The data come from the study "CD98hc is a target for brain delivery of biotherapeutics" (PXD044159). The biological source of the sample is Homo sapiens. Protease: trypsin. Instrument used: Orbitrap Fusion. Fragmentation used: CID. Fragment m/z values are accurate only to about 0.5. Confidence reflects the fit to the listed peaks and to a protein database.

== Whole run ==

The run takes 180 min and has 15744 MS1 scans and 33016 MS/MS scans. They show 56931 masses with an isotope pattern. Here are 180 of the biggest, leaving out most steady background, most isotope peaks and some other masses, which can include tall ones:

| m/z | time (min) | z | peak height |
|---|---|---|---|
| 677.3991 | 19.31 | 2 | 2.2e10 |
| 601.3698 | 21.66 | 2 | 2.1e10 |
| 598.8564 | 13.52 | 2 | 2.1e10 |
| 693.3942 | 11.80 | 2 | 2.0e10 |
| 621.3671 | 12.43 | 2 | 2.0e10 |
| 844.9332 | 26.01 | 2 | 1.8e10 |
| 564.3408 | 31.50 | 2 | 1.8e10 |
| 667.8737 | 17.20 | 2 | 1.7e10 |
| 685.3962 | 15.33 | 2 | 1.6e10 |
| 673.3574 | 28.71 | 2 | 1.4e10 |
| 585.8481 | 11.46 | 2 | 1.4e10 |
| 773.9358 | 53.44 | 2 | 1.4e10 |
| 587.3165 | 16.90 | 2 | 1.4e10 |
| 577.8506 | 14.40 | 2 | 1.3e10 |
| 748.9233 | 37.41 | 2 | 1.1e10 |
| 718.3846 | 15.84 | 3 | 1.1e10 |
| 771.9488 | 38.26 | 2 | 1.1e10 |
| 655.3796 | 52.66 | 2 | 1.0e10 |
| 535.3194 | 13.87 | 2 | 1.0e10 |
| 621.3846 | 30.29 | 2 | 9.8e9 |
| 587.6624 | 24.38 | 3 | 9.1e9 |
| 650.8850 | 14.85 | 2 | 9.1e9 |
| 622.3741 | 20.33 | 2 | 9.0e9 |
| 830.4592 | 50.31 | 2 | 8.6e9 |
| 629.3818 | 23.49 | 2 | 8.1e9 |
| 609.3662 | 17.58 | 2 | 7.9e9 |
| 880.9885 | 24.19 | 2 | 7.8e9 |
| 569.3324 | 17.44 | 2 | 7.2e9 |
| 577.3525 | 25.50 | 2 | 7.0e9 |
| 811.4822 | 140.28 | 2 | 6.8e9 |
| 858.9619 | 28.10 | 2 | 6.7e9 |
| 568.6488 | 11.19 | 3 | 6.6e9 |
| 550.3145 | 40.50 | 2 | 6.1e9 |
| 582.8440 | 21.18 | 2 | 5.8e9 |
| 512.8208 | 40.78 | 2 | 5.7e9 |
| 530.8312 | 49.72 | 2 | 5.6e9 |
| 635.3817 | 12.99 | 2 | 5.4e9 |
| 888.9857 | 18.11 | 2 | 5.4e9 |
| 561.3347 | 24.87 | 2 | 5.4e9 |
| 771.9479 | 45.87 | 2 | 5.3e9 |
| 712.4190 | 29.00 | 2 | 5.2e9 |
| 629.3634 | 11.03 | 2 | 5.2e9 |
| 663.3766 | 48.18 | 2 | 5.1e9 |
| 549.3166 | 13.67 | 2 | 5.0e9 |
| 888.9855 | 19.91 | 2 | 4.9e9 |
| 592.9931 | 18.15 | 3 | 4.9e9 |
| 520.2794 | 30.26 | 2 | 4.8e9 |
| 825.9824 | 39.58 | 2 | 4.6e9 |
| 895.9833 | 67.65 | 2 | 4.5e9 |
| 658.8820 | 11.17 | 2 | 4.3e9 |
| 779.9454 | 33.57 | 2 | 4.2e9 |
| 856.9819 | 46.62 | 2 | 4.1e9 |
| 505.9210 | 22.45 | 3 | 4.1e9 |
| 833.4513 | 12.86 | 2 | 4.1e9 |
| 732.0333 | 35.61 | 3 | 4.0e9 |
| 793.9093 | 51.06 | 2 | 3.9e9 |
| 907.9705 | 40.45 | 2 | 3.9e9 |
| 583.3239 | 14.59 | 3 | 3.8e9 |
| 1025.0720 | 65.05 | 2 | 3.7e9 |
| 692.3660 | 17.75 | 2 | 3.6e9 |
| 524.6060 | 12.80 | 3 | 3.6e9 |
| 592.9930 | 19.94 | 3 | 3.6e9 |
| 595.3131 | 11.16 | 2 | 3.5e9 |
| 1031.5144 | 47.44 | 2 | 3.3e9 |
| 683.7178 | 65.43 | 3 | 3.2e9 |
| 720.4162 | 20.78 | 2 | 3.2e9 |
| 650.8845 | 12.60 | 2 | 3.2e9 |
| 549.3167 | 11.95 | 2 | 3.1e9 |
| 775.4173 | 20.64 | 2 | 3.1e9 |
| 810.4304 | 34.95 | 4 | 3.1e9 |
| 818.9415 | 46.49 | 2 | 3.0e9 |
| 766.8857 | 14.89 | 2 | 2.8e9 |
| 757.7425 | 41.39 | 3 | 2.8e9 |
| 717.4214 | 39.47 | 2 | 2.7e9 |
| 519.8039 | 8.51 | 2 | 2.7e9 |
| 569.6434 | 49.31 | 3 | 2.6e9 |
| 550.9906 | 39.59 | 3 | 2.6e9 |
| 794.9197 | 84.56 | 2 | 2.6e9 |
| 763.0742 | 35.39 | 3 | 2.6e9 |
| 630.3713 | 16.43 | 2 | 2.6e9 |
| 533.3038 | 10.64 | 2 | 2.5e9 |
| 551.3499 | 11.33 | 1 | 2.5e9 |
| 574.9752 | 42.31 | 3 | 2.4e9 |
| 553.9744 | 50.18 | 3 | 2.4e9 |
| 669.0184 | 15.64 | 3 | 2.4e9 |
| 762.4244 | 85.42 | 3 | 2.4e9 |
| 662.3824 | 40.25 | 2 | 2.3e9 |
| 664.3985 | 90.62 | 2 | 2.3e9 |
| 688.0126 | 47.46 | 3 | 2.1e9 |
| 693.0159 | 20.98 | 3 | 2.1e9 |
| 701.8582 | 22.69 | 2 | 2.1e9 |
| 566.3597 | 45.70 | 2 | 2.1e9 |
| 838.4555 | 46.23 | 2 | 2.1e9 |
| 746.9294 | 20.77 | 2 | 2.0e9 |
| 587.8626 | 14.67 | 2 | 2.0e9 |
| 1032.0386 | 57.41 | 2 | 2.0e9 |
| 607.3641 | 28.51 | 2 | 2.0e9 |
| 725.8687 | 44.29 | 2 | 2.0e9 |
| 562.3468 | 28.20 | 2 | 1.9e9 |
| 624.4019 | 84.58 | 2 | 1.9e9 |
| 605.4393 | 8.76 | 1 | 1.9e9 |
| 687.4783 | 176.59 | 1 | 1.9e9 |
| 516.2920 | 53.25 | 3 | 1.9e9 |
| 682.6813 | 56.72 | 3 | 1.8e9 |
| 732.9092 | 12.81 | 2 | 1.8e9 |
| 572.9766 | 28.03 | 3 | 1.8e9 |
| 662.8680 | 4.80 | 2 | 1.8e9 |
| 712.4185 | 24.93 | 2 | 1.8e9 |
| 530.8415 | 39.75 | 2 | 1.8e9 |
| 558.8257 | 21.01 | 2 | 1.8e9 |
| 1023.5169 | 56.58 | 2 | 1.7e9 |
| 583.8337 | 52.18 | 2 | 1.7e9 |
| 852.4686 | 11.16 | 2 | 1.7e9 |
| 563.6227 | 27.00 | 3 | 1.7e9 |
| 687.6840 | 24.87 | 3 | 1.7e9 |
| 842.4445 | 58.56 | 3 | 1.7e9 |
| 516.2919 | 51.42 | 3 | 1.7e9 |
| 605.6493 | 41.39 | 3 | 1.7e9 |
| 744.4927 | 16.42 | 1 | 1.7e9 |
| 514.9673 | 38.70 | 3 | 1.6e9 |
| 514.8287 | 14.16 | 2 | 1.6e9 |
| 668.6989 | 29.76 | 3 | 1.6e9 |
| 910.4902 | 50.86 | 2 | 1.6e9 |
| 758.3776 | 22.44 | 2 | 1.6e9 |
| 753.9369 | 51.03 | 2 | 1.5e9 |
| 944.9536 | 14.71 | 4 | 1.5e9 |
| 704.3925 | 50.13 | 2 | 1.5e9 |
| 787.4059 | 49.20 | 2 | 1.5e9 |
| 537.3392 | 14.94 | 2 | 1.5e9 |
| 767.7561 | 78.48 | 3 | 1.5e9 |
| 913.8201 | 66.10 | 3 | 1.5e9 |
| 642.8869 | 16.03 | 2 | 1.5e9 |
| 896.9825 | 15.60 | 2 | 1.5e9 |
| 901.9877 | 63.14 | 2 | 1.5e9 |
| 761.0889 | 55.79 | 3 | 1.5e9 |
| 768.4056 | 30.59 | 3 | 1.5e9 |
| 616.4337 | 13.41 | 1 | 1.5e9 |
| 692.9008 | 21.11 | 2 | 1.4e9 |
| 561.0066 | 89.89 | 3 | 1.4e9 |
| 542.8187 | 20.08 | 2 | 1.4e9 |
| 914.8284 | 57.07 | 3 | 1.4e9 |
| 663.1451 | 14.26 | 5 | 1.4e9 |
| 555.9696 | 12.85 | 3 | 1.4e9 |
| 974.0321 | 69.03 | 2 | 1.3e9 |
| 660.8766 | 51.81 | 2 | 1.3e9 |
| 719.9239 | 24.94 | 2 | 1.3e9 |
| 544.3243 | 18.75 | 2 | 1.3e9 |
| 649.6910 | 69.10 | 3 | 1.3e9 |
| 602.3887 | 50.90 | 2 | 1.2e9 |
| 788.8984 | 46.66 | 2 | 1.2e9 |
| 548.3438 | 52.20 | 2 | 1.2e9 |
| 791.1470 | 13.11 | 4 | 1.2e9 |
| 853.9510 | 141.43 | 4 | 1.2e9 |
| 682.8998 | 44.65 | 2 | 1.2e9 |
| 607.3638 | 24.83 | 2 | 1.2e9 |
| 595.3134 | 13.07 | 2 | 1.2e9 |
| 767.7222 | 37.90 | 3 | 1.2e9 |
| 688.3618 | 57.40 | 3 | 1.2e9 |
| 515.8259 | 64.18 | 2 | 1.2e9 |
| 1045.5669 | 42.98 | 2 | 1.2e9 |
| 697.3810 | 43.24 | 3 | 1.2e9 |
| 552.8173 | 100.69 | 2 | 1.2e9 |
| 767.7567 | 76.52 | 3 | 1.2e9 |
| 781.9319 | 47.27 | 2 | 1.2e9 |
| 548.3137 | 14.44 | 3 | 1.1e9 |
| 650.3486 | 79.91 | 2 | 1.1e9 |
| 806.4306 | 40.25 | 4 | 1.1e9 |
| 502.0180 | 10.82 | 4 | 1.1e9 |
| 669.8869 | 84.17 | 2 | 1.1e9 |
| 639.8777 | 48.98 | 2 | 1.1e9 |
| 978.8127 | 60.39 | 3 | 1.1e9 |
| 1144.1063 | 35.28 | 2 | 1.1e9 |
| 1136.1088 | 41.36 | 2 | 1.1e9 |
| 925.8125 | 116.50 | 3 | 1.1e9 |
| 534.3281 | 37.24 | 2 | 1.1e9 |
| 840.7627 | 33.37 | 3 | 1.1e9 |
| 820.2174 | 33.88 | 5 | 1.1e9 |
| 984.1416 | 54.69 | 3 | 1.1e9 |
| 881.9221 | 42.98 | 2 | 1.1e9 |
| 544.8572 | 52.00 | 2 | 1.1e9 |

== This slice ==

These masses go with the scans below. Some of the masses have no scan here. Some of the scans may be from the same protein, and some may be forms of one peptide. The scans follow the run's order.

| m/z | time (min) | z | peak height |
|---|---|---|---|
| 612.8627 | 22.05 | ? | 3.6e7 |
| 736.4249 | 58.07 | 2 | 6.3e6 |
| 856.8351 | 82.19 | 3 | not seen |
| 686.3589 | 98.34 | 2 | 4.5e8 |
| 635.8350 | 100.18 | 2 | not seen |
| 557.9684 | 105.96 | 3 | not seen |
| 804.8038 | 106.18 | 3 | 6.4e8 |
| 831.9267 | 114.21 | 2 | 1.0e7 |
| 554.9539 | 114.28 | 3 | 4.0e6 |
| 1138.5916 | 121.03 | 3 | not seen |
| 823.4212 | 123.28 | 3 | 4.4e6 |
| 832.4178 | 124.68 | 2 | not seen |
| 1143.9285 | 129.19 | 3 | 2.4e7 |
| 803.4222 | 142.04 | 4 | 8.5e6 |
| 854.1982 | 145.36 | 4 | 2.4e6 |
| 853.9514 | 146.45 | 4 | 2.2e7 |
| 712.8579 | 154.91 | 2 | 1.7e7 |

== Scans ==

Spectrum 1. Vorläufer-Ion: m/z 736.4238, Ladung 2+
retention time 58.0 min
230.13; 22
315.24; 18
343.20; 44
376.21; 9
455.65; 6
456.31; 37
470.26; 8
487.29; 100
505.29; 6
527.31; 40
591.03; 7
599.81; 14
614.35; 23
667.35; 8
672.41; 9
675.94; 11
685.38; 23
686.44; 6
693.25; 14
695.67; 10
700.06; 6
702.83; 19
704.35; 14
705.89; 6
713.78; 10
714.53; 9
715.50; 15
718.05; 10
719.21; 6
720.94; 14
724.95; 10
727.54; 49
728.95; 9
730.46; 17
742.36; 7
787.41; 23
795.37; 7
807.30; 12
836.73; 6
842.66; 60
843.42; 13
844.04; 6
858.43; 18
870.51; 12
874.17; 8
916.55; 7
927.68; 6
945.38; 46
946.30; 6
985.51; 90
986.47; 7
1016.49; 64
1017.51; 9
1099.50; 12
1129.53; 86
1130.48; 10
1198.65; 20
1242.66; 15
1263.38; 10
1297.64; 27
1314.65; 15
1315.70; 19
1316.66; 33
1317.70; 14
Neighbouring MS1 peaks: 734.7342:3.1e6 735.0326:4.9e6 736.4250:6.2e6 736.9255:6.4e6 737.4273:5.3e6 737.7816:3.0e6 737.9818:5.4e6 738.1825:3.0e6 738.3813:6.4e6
Sequence: [TMT6plex]-LLASAGQDNVVR (prob. 99%)
Source protein: WD repeat-containing protein 44 (WDR44, Q5JSH3)
Labelled peaks:
487.29 y4
730.46 y6
787.41 y7
858.43 y8
945.38 y9
1016.49 y10
1129.53 y11
343.20 b1
456.31 b2
527.31 b3
614.35 b4
685.38 b5
742.36 b6
870.51 b7
985.51 b8
1099.50 b9
1198.65 b10
1297.64 b11
470.26 y4-NH3
667.35 b5-H2O
315.24 a1
727.54 precursor-H2O++
686.44 b5 isotope
946.30 y9 isotope
986.47 b8 isotope
1017.51 y10 isotope
1130.48 y11 isotope

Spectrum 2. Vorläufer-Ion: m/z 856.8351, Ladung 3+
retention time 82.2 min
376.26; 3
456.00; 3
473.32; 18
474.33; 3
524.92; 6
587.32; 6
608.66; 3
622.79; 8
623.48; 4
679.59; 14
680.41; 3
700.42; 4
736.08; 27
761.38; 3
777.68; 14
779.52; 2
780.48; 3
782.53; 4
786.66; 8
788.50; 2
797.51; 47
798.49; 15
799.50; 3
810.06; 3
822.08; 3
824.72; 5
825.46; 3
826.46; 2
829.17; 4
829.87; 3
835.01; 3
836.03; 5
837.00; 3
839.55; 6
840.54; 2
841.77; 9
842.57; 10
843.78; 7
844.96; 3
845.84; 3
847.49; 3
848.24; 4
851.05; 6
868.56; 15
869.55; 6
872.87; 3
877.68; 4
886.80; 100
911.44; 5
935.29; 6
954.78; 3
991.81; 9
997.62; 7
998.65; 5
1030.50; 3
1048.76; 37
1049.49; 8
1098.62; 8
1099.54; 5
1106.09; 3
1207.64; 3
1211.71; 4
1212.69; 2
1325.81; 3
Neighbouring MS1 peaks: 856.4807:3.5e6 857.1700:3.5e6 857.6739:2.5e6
Sequence: [TMT6plex]-RVAPEEHPVLLTEAPLNPK[TMT6plex] (prob. 99%)
Source protein: Actin, cytoplasmic 1 (ACTB, P60709) (or a close relative)
Labelled peaks:
376.26 y1
473.32 y2
587.32 y3
700.42 y4
797.51 y5
868.56 y6
997.62 y7
1098.62 y8
1211.71 y9
782.53 b5
911.44 b6
679.59 b10++
736.08 b11++
786.66 b12++
886.80 b14++
991.81 b16++
1048.76 b17++
779.52 y5-H2O
780.48 y5-NH3
777.68 b12-H2O++
474.33 y2 isotope
798.49 y5 isotope
869.55 y6 isotope
998.65 y7 isotope
1099.54 y8 isotope
1212.69 y9 isotope

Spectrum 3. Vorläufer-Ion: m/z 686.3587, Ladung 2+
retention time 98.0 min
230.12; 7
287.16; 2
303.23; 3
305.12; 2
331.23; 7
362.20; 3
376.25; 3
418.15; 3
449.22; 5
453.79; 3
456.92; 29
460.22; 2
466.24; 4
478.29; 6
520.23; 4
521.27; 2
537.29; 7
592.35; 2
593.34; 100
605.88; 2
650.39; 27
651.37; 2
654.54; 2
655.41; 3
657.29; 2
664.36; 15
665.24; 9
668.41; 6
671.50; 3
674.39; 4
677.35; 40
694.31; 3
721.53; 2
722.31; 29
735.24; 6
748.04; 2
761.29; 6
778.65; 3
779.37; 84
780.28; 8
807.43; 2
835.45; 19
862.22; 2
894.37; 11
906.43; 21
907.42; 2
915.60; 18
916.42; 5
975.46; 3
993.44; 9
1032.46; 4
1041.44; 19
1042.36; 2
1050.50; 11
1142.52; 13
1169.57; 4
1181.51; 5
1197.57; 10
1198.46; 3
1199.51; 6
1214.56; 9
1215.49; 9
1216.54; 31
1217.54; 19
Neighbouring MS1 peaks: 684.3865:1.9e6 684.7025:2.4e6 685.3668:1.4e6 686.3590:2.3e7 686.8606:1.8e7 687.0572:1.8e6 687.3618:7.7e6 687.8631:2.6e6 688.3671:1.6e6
Sequence: [TMT6plex]-TFDEIASGFR (prob. 99%)
Source protein: Solute carrier family 2, facilitated glucose transporter member 1 (SLC2A1, P11166)
Labelled peaks:
466.24 y4
537.29 y5
650.39 y6
779.37 y7
894.37 y8
1041.44 y9
331.23 b1
478.29 b2
593.34 b3
722.31 b4
835.45 b5
906.43 b6
993.44 b7
1050.50 b8
1197.57 b9
305.12 y2-NH3
362.20 y3-NH3
449.22 y4-NH3
520.23 y5-NH3
761.29 y7-H2O
460.22 b2-H2O
975.46 b7-H2O
1032.46 b8-H2O
303.23 a1
694.31 a4
807.43 a5
1169.57 a9
677.35 precursor-H2O++
651.37 y6 isotope
780.28 y7 isotope
907.42 b6 isotope
1042.36 y9 isotope
1198.46 b9 isotope

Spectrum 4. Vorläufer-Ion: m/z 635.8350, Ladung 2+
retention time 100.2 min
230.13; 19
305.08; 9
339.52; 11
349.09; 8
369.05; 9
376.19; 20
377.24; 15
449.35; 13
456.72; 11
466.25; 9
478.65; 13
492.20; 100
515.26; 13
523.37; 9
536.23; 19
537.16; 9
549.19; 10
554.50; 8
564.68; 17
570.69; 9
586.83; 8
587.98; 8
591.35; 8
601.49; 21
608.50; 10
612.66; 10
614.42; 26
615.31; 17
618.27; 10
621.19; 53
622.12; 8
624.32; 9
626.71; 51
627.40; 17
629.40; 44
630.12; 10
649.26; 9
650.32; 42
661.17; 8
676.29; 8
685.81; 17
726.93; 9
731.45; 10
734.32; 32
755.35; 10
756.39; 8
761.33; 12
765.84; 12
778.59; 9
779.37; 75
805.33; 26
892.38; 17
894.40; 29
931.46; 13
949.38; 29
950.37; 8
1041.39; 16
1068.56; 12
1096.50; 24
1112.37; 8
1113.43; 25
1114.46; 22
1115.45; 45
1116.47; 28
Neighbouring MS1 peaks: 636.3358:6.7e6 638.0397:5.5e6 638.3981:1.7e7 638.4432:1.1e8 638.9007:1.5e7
Compared with scan 3, the neutral mass is about 101.05 Da lighter. Shared peaks include scan 3's y4, y6, y7 and y8. Shifted by that mass: that scan's b3 to 492.20 (b2 here), b4 to 621.19 (b3 here), b5 to 734.32 (b4 here), b6 to 805.33 (b5 here), b7 to 892.38 (b6 here).
Sequence: [TMT6plex]-FDEIASGFR (prob. 99%)
Source protein: Solute carrier family 2, facilitated glucose transporter member 1 (SLC2A1, P11166)
Labelled peaks:
466.25 y4
650.32 y6
779.37 y7
894.40 y8
492.20 b2
621.19 b3
734.32 b4
805.33 b5
892.38 b6
949.38 b7
1096.50 b8
305.08 y2-NH3
761.33 y7-H2O
931.46 b7-H2O
349.09 a1
626.71 precursor-H2O++
622.12 b3 isotope
950.37 b7 isotope

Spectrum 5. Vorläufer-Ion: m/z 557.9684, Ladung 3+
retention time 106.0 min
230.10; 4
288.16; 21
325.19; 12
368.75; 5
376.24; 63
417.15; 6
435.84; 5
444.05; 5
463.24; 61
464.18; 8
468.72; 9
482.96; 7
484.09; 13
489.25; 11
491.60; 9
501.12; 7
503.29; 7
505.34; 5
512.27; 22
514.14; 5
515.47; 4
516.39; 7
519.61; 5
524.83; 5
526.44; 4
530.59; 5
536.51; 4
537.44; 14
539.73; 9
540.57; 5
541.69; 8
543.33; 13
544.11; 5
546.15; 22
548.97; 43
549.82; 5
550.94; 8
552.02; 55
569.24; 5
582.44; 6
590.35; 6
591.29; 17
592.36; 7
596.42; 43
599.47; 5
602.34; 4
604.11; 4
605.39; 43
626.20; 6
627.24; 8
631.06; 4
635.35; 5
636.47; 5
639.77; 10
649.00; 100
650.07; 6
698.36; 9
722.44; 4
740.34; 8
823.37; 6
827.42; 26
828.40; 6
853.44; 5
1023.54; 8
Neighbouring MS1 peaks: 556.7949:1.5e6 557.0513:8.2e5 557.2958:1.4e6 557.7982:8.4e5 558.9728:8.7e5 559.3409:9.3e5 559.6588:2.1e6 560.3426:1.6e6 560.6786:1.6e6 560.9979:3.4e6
Sequence: GHTADLLDLSWSK[TMT6plex] (prob. 99%)
Source protein: WD repeat-containing protein 44 (WDR44, Q5JSH3)
Labelled peaks:
376.24 y1
463.24 y2
325.19 y3++
482.96 y6++
539.73 y7++
823.37 b8
468.72 b9++
1023.54 b10
512.27 b10++
605.39 b11++
649.00 b12++
639.77 b12-H2O++
552.02 precursor-H2O+++

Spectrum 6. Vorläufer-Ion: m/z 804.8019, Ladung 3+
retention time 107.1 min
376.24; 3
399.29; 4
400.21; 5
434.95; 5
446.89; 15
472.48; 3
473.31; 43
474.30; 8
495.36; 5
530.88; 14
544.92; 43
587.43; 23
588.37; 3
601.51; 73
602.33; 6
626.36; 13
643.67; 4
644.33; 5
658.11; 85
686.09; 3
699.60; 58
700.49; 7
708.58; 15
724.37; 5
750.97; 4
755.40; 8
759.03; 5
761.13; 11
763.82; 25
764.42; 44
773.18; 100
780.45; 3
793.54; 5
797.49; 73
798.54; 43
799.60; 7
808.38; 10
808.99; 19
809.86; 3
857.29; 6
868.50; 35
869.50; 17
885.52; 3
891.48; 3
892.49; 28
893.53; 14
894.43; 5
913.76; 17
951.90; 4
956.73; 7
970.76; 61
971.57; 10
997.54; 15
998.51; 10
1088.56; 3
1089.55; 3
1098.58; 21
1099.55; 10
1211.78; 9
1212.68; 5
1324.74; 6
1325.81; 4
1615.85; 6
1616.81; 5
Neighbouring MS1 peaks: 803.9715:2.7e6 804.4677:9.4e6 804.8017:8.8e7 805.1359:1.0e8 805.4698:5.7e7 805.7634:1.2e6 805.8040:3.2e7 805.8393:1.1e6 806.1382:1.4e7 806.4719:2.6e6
Against scan 2, the neutral mass is about 156.10 Da lighter. The peaks in common include scan 2's y1, y2, y3, y5, y6, y7, y8 and y9. Shifted by that mass, divided by the ion's charge: scan 2's b5 to 626.36 (b4 here), b6 to 755.40 (b5 here), b10++ to 601.51 (b9++ here), b11++ to 658.11 (b10++ here), b12++ to 708.58 (b11++ here).
Sequence: [TMT6plex]-VAPEEHPVLLTEAPLNPK[TMT6plex] (prob. 99%)
Source protein: Actin, cytoplasmic 1 (ACTB, P60709) (or a close relative)
Labelled peaks:
376.24 y1
473.31 y2
587.43 y3
797.49 y5
399.29 y5++
868.50 y6
434.95 y6++
997.54 y7
1098.58 y8
1211.78 y9
1324.74 y10
761.13 y12++
400.21 b2
626.36 b4
755.40 b5
892.49 b6
446.89 b6++
495.36 b7++
1088.56 b8
544.92 b8++
601.51 b9++
658.11 b10++
708.58 b11++
773.18 b12++
1615.85 b13
808.38 b13++
913.76 b15++
970.76 b16++
780.45 y5-NH3
699.60 b11-H2O++
763.82 b12-H2O++
474.30 y2 isotope
588.37 y3 isotope
798.54 y5 isotope
869.50 y6 isotope
893.53 b6 isotope
998.51 y7 isotope
1099.55 y8 isotope
1212.68 y9 isotope
1325.81 y10 isotope
1616.81 b13 isotope

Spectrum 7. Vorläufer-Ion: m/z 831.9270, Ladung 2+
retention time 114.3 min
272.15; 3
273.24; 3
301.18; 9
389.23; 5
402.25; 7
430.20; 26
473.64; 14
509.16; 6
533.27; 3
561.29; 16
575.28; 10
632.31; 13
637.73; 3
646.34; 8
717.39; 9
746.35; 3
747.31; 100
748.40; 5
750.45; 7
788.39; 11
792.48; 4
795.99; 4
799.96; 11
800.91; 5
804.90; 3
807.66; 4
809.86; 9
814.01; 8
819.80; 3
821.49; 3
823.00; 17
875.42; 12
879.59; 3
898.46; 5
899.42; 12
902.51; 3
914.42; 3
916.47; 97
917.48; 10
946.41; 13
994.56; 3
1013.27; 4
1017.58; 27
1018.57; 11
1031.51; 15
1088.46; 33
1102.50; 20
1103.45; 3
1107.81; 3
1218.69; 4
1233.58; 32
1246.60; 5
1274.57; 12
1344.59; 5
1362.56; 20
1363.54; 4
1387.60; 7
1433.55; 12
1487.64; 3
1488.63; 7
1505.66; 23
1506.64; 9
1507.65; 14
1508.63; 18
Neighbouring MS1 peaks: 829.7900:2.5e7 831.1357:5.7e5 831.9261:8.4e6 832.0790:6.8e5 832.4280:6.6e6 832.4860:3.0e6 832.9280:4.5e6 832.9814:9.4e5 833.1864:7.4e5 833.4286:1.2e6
Sequence: [TMT6plex]-AEMADQAAAWLTR (prob. 99%)
Source protein: Complement C4-B (C4B, P0C0L5)
Labelled peaks:
389.23 y3
575.28 y4
646.34 y5
717.39 y6
788.39 y7
916.47 y8
1031.51 y9
1102.50 y10
1233.58 y11
1362.56 y12
301.18 b1
430.20 b2
561.29 b3
632.31 b4
747.31 b5
875.42 b6
946.41 b7
1017.58 b8
1088.46 b9
1274.57 b10
1387.60 b11
1488.63 b12
898.46 y8-H2O
899.42 y8-NH3
1344.59 y12-H2O
273.24 a1
402.25 a2
533.27 a3
1246.60 a10
823.00 precursor-H2O++
748.40 b5 isotope
917.48 y8 isotope
1018.57 b8 isotope
1103.45 y10 isotope
1363.54 y12 isotope

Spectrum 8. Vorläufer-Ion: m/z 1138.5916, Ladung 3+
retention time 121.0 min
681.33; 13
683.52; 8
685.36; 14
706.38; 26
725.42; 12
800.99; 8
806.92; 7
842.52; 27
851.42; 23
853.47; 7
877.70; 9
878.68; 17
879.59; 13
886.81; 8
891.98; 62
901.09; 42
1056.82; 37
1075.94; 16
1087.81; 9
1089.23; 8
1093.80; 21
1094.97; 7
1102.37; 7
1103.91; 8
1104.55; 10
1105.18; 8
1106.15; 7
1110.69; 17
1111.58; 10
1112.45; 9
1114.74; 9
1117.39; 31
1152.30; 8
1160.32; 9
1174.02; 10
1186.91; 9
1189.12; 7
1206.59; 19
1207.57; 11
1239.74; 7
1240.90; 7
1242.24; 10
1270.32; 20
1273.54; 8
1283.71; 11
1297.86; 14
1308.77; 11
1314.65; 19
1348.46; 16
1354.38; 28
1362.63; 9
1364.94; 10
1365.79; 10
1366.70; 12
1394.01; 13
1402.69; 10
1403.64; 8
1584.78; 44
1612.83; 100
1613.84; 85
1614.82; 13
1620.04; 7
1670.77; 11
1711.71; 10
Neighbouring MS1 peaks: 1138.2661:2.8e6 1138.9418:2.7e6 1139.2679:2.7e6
Sequence: [TMT6plex]-TTGIVMDSGDGVTHTVPIYEGYALPHAILR isolated at M+1 (prob. 35%)
Source protein: Actin, cytoplasmic 1 (ACTB, P60709) (or a close relative), if the peptide is right
Labelled peaks:
706.38 y6
1110.69 y10
1239.74 y11
1612.83 y14
806.92 y14++
1075.94 y19++
1104.55 y20++
1206.59 b10
1362.63 b12
800.99 b14++
851.42 b15++
901.09 b16++
1087.81 b19++
1152.30 b20++
1297.86 b23++
1354.38 b24++
1620.04 b29++
683.52 b5-H2O
842.52 b15-H2O++
891.98 b16-H2O++
1402.69 y12 or b25++
1111.58 y10 isotope
1207.57 b10 isotope
1613.84 y14 isotope

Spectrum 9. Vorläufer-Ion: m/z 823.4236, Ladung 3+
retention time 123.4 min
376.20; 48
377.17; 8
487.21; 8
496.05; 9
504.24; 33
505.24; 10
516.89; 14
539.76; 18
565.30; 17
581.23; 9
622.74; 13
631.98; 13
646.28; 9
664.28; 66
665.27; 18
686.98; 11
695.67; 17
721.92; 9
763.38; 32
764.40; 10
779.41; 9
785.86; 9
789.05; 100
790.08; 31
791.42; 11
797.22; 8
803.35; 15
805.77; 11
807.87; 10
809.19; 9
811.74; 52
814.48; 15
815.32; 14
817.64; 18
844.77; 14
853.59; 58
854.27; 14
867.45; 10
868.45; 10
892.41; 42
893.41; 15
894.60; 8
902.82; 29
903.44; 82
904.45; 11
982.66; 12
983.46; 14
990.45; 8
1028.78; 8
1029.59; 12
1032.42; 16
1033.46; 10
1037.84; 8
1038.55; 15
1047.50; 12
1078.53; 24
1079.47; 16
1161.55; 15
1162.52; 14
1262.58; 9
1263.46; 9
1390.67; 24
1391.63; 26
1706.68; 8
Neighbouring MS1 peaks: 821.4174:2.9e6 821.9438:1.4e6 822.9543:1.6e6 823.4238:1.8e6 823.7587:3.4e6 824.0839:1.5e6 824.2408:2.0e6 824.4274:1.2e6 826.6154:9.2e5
Sequence: [TMT6plex]-TSFGPALEETQWEVC[Carbamidomethyl]QK[TMT6plex] (prob. 99%)
Source protein: Leucine zipper putative tumor suppressor 1 (LZTS1, Q9Y250)
Labelled peaks:
376.20 y1
504.24 y2
664.28 y3
763.38 y4
892.41 y5
1078.53 y6
539.76 y6++
565.30 b3
903.44 b7
1032.42 b8
516.89 b8++
1161.55 b9
581.23 b9++
1262.58 b10
631.98 b10++
1390.67 b11
695.67 b11++
789.05 b12++
853.59 b13++
902.82 b14++
983.46 b15++
487.21 y2-NH3
646.28 y3-H2O
622.74 b10-H2O++
686.98 b11-H2O++
817.64 precursor-H2O+++
377.17 y1 isotope
505.24 y2 isotope
665.27 y3 isotope
764.40 y4 isotope
893.41 y5 isotope
904.45 b7 isotope
1033.46 b8 isotope
1079.47 y6 isotope
1391.63 b11 isotope

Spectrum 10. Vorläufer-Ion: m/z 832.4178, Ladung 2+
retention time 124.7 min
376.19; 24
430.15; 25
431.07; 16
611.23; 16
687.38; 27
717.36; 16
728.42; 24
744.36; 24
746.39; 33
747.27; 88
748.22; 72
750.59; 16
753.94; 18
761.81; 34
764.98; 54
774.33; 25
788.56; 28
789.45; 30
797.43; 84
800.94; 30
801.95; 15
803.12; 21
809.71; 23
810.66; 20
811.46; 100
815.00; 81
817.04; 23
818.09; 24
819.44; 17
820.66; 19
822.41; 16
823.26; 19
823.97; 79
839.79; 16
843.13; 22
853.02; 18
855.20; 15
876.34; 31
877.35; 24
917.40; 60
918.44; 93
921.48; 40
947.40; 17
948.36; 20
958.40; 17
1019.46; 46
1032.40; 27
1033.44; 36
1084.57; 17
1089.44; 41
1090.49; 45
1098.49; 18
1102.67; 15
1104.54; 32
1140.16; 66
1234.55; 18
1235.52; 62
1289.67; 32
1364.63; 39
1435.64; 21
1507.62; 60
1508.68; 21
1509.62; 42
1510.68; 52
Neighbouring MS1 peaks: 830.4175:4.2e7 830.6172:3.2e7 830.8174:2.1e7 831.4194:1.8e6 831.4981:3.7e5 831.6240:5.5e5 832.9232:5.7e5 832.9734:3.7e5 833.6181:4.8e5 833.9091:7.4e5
Compared with scan 7, the neutral mass is about 0.98 Da heavier. Recurring here: scan 7's b2, b5, y6 and y7.
Sequence: [TMT6plex]-AEMADQ[Deamidated]AAAWLTR (prob. 98%)
Source protein: Complement C4-B (C4B, P0C0L5)
Labelled peaks:
717.36 y6
788.56 y7
917.40 y8
1032.40 y9
1234.55 y11
430.15 b2
747.27 b5
876.34 b6
947.40 b7
1089.44 b9
823.26 precursor-H2O++

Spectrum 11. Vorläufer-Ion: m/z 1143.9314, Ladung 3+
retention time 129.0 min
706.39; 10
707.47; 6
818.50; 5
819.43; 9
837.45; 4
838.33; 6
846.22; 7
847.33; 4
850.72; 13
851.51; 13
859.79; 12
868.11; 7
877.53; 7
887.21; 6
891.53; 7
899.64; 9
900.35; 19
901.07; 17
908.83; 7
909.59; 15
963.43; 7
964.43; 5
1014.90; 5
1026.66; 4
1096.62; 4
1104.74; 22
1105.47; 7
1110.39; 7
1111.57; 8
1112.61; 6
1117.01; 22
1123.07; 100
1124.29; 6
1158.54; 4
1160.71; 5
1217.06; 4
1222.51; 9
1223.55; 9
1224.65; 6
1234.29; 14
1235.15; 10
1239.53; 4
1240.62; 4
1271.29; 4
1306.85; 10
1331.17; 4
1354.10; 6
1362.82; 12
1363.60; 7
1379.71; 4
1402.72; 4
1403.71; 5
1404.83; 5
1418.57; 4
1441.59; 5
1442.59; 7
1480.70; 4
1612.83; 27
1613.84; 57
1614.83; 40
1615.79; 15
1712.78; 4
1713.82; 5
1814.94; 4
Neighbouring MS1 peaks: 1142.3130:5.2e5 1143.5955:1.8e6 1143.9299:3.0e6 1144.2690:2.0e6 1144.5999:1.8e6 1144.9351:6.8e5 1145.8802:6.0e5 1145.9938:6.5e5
Sequence: no peptide assigned

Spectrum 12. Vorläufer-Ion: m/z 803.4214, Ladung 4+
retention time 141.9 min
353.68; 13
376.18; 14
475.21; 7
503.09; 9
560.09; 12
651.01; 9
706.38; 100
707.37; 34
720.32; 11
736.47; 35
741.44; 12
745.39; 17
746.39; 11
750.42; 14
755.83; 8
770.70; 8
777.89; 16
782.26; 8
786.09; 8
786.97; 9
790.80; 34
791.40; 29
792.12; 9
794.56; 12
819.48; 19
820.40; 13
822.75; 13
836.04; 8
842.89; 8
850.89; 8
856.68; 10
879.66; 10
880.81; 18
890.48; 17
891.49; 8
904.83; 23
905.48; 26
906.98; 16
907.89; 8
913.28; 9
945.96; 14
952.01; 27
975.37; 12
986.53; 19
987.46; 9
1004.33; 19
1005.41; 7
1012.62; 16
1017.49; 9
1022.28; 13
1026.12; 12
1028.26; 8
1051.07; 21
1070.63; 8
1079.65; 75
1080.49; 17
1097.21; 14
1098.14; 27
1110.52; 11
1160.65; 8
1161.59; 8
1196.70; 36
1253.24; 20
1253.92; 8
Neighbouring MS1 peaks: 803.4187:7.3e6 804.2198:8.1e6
Sequence: [TMT6plex]-GIVMDSGDGVTHTVPIYEGYALPHAILR (prob. 99%)
Source protein: Actin, cytoplasmic 1 (ACTB, P60709) (or a close relative)
Labelled peaks:
706.38 y6
353.68 y6++
819.48 y7
890.48 y8
1110.52 y10
856.68 y15++
906.98 y16++
1026.12 y18++
736.47 y20+++
745.39 b5
750.42 b13++
986.53 b17++
1051.07 b18++
1079.65 b19++
1196.70 b21++
1253.24 b22++
790.80 b14-H2O++
1070.63 b19-H2O++
904.83 b16++ or y25+++
707.37 y6 isotope
891.49 y8 isotope

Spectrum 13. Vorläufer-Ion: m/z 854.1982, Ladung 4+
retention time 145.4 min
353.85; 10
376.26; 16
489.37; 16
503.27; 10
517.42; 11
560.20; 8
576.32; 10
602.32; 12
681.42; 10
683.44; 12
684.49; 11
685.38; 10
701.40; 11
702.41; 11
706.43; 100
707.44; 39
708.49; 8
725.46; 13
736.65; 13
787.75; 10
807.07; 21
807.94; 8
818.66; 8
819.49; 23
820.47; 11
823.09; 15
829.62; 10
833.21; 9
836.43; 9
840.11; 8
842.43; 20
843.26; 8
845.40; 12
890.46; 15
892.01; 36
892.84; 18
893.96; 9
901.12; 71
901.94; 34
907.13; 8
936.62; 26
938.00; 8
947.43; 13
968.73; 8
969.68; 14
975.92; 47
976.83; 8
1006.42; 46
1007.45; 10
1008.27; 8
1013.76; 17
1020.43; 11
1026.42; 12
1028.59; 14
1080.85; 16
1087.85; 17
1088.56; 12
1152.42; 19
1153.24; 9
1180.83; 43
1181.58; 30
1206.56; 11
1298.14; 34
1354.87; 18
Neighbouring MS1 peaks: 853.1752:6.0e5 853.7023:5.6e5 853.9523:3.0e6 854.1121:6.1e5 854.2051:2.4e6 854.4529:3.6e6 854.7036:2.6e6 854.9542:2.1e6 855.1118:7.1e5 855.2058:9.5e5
Sequence: [TMT6plex]-TTGIVMDSGDGVTHTVPIYEGYALPHAILR isolated at M+1 (prob. 35%)
Source protein: Actin, cytoplasmic 1 (ACTB, P60709) (or a close relative), if the peptide is right
Labelled peaks:
706.43 y6
353.85 y6++
819.49 y7
890.46 y8
807.07 y14++
907.13 y16++
1026.42 y18++
736.65 y20+++
823.09 y23+++
938.00 y26+++
489.37 b3
602.32 b4
701.40 b5
947.43 b7
1206.56 b10
901.12 b16++
1006.42 b18++
1087.85 b19++
1180.83 b21++
683.44 b5-H2O
842.43 b15-H2O++
892.01 b16-H2O++
975.92 y17++ or y27+++
707.44 y6 isotope
820.47 y7 isotope

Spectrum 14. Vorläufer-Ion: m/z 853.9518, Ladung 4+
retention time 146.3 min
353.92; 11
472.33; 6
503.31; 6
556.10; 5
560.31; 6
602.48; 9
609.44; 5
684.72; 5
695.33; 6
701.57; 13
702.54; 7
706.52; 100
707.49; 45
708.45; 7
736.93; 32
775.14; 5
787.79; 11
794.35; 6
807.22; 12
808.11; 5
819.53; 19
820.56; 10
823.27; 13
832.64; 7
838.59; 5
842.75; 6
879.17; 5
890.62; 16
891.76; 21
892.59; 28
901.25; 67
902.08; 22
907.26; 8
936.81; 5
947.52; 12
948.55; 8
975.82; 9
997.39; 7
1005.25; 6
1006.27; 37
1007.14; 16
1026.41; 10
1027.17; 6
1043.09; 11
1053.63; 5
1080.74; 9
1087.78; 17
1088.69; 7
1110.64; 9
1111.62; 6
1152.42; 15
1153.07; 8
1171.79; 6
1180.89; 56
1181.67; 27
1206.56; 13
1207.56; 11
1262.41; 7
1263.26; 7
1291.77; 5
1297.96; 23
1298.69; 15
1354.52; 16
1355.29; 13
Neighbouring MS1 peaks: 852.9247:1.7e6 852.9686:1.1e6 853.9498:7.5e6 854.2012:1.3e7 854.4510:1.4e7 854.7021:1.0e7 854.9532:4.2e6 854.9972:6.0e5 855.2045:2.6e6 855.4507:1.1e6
Relative to scan 12, the neutral mass is about 202.12 Da heavier. Shared peaks include scan 12's y6, y6++, y7, y8, y10, y16++ and y18++. Moved by the same mass, divided by the ion's charge: scan 12's b5 to 947.52 (b7 here), b17++ to 1087.78 (b19++ here), b18++ to 1152.42 (b20++ here), b19++ to 1180.89 (b21++ here), b21++ to 1297.96 (b23++ here).
Sequence: [TMT6plex]-TTGIVMDSGDGVTHTVPIYEGYALPHAILR (prob. 99%)
Source protein: Actin, cytoplasmic 1 (ACTB, P60709) (or a close relative)
Labelled peaks:
472.33 y4
609.44 y5
706.52 y6
353.92 y6++
819.53 y7
890.62 y8
1053.63 y9
1110.64 y10
556.10 y10++
807.22 y14++
907.26 y16++
1026.41 y18++
602.48 b4
701.57 b5
832.64 b6
947.52 b7
1206.56 b10
901.25 b16++
1006.27 b18++
1087.78 b19++
1152.42 b20++
1180.89 b21++
1262.41 b22++
1297.96 b23++
1354.52 b24++
1171.79 b21-H2O++
975.82 y17++ or y27+++
702.54 b5 isotope
707.49 y6 isotope
820.56 y7 isotope
948.55 b7 isotope
1111.62 y10 isotope
1207.56 b10 isotope

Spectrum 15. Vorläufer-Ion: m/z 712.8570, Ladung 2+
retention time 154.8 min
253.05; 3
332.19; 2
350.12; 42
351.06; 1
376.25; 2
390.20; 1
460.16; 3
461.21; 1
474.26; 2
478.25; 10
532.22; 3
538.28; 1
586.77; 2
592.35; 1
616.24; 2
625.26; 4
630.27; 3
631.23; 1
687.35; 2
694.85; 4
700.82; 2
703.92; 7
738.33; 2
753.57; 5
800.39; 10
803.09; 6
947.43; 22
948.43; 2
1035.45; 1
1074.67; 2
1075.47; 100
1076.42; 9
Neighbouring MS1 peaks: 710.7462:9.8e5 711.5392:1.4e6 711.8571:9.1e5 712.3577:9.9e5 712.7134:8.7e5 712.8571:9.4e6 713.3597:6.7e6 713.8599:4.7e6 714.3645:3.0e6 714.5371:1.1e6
Sequence: [TMT6plex]-C[Carbamidomethyl]PEAIFQPSF (prob. 50%); [TMT6plex]-C[Carbamidomethyl]PEALFQPSF (prob. 50%)
I/L variants: identical fragment masses.
Source protein: Actin, cytoplasmic 1 (ACTB, P60709) (or a close relative)
Labelled peaks for the leading candidate:
253.05 y2
350.12 y3
478.25 y4
625.26 y5
390.20 b1
616.24 b3
687.35 b4
800.39 b5
947.43 b6
1075.47 b7
460.16 y4-H2O
703.92 precursor-H2O++
351.06 y3 isotope
948.43 b6 isotope
1076.42 b7 isotope

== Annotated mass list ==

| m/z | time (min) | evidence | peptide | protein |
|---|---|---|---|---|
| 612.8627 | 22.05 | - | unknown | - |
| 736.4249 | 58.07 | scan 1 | [TMT6plex]-LLASAGQDNVVR | WDR44 |
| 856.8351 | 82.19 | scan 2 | [TMT6plex]-RVAPEEHPVLLTEAPLNPK[TMT6plex] | ACTB (or a close relative) |
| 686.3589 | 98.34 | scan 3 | [TMT6plex]-TFDEIASGFR | SLC2A1 |
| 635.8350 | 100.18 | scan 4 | [TMT6plex]-FDEIASGFR | SLC2A1 |
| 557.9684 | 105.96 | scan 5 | GHTADLLDLSWSK[TMT6plex] | WDR44 |
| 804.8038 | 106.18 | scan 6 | [TMT6plex]-VAPEEHPVLLTEAPLNPK[TMT6plex] | ACTB (or a close relative) |
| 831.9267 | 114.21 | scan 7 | [TMT6plex]-AEMADQAAAWLTR | C4B |
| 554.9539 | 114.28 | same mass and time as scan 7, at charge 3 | [TMT6plex]-AEMADQAAAWLTR | C4B |
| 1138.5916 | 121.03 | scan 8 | [TMT6plex]-TTGIVMDSGDGVTHTVPIYEGYALPHAILR isolated at M+1 (only a guess) | ACTB (or a close relative), if the peptide is right |
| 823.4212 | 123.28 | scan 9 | [TMT6plex]-TSFGPALEETQWEVC[Carbamidomethyl]QK[TMT6plex] | LZTS1 |
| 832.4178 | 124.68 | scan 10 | [TMT6plex]-AEMADQ[Deamidated]AAAWLTR | C4B |
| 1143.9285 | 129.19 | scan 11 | unknown | - |
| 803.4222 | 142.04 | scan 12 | [TMT6plex]-GIVMDSGDGVTHTVPIYEGYALPHAILR | ACTB (or a close relative) |
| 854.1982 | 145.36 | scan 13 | [TMT6plex]-TTGIVMDSGDGVTHTVPIYEGYALPHAILR isolated at M+1 (only a guess) | ACTB (or a close relative), if the peptide is right |
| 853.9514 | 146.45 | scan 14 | [TMT6plex]-TTGIVMDSGDGVTHTVPIYEGYALPHAILR | ACTB (or a close relative) |
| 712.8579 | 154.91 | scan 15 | [TMT6plex]-C[Carbamidomethyl]PEAIFQPSF (I or L uncertain) | ACTB (or a close relative) |

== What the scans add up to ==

- Scans 1 and 5: 2 peptides of WD repeat-containing protein 44 (WDR44, Q5JSH3). These scans cover residues 525-536 and 605-617 of its 913 residues.
- Scans 2, 6, 12, 14 and 15: 5 peptides of Actin, cytoplasmic 1 (ACTB, P60709). These scans cover residues 95-113, 148-177 and 257-266 of its 375 residues. Each could also come from a close relative. Scans 8 and 13 may belong here too.
- Scans 3 and 4: 2 peptides of Solute carrier family 2, facilitated glucose transporter member 1 (SLC2A1, P11166). These scans cover residues 459-468 of its 492 residues.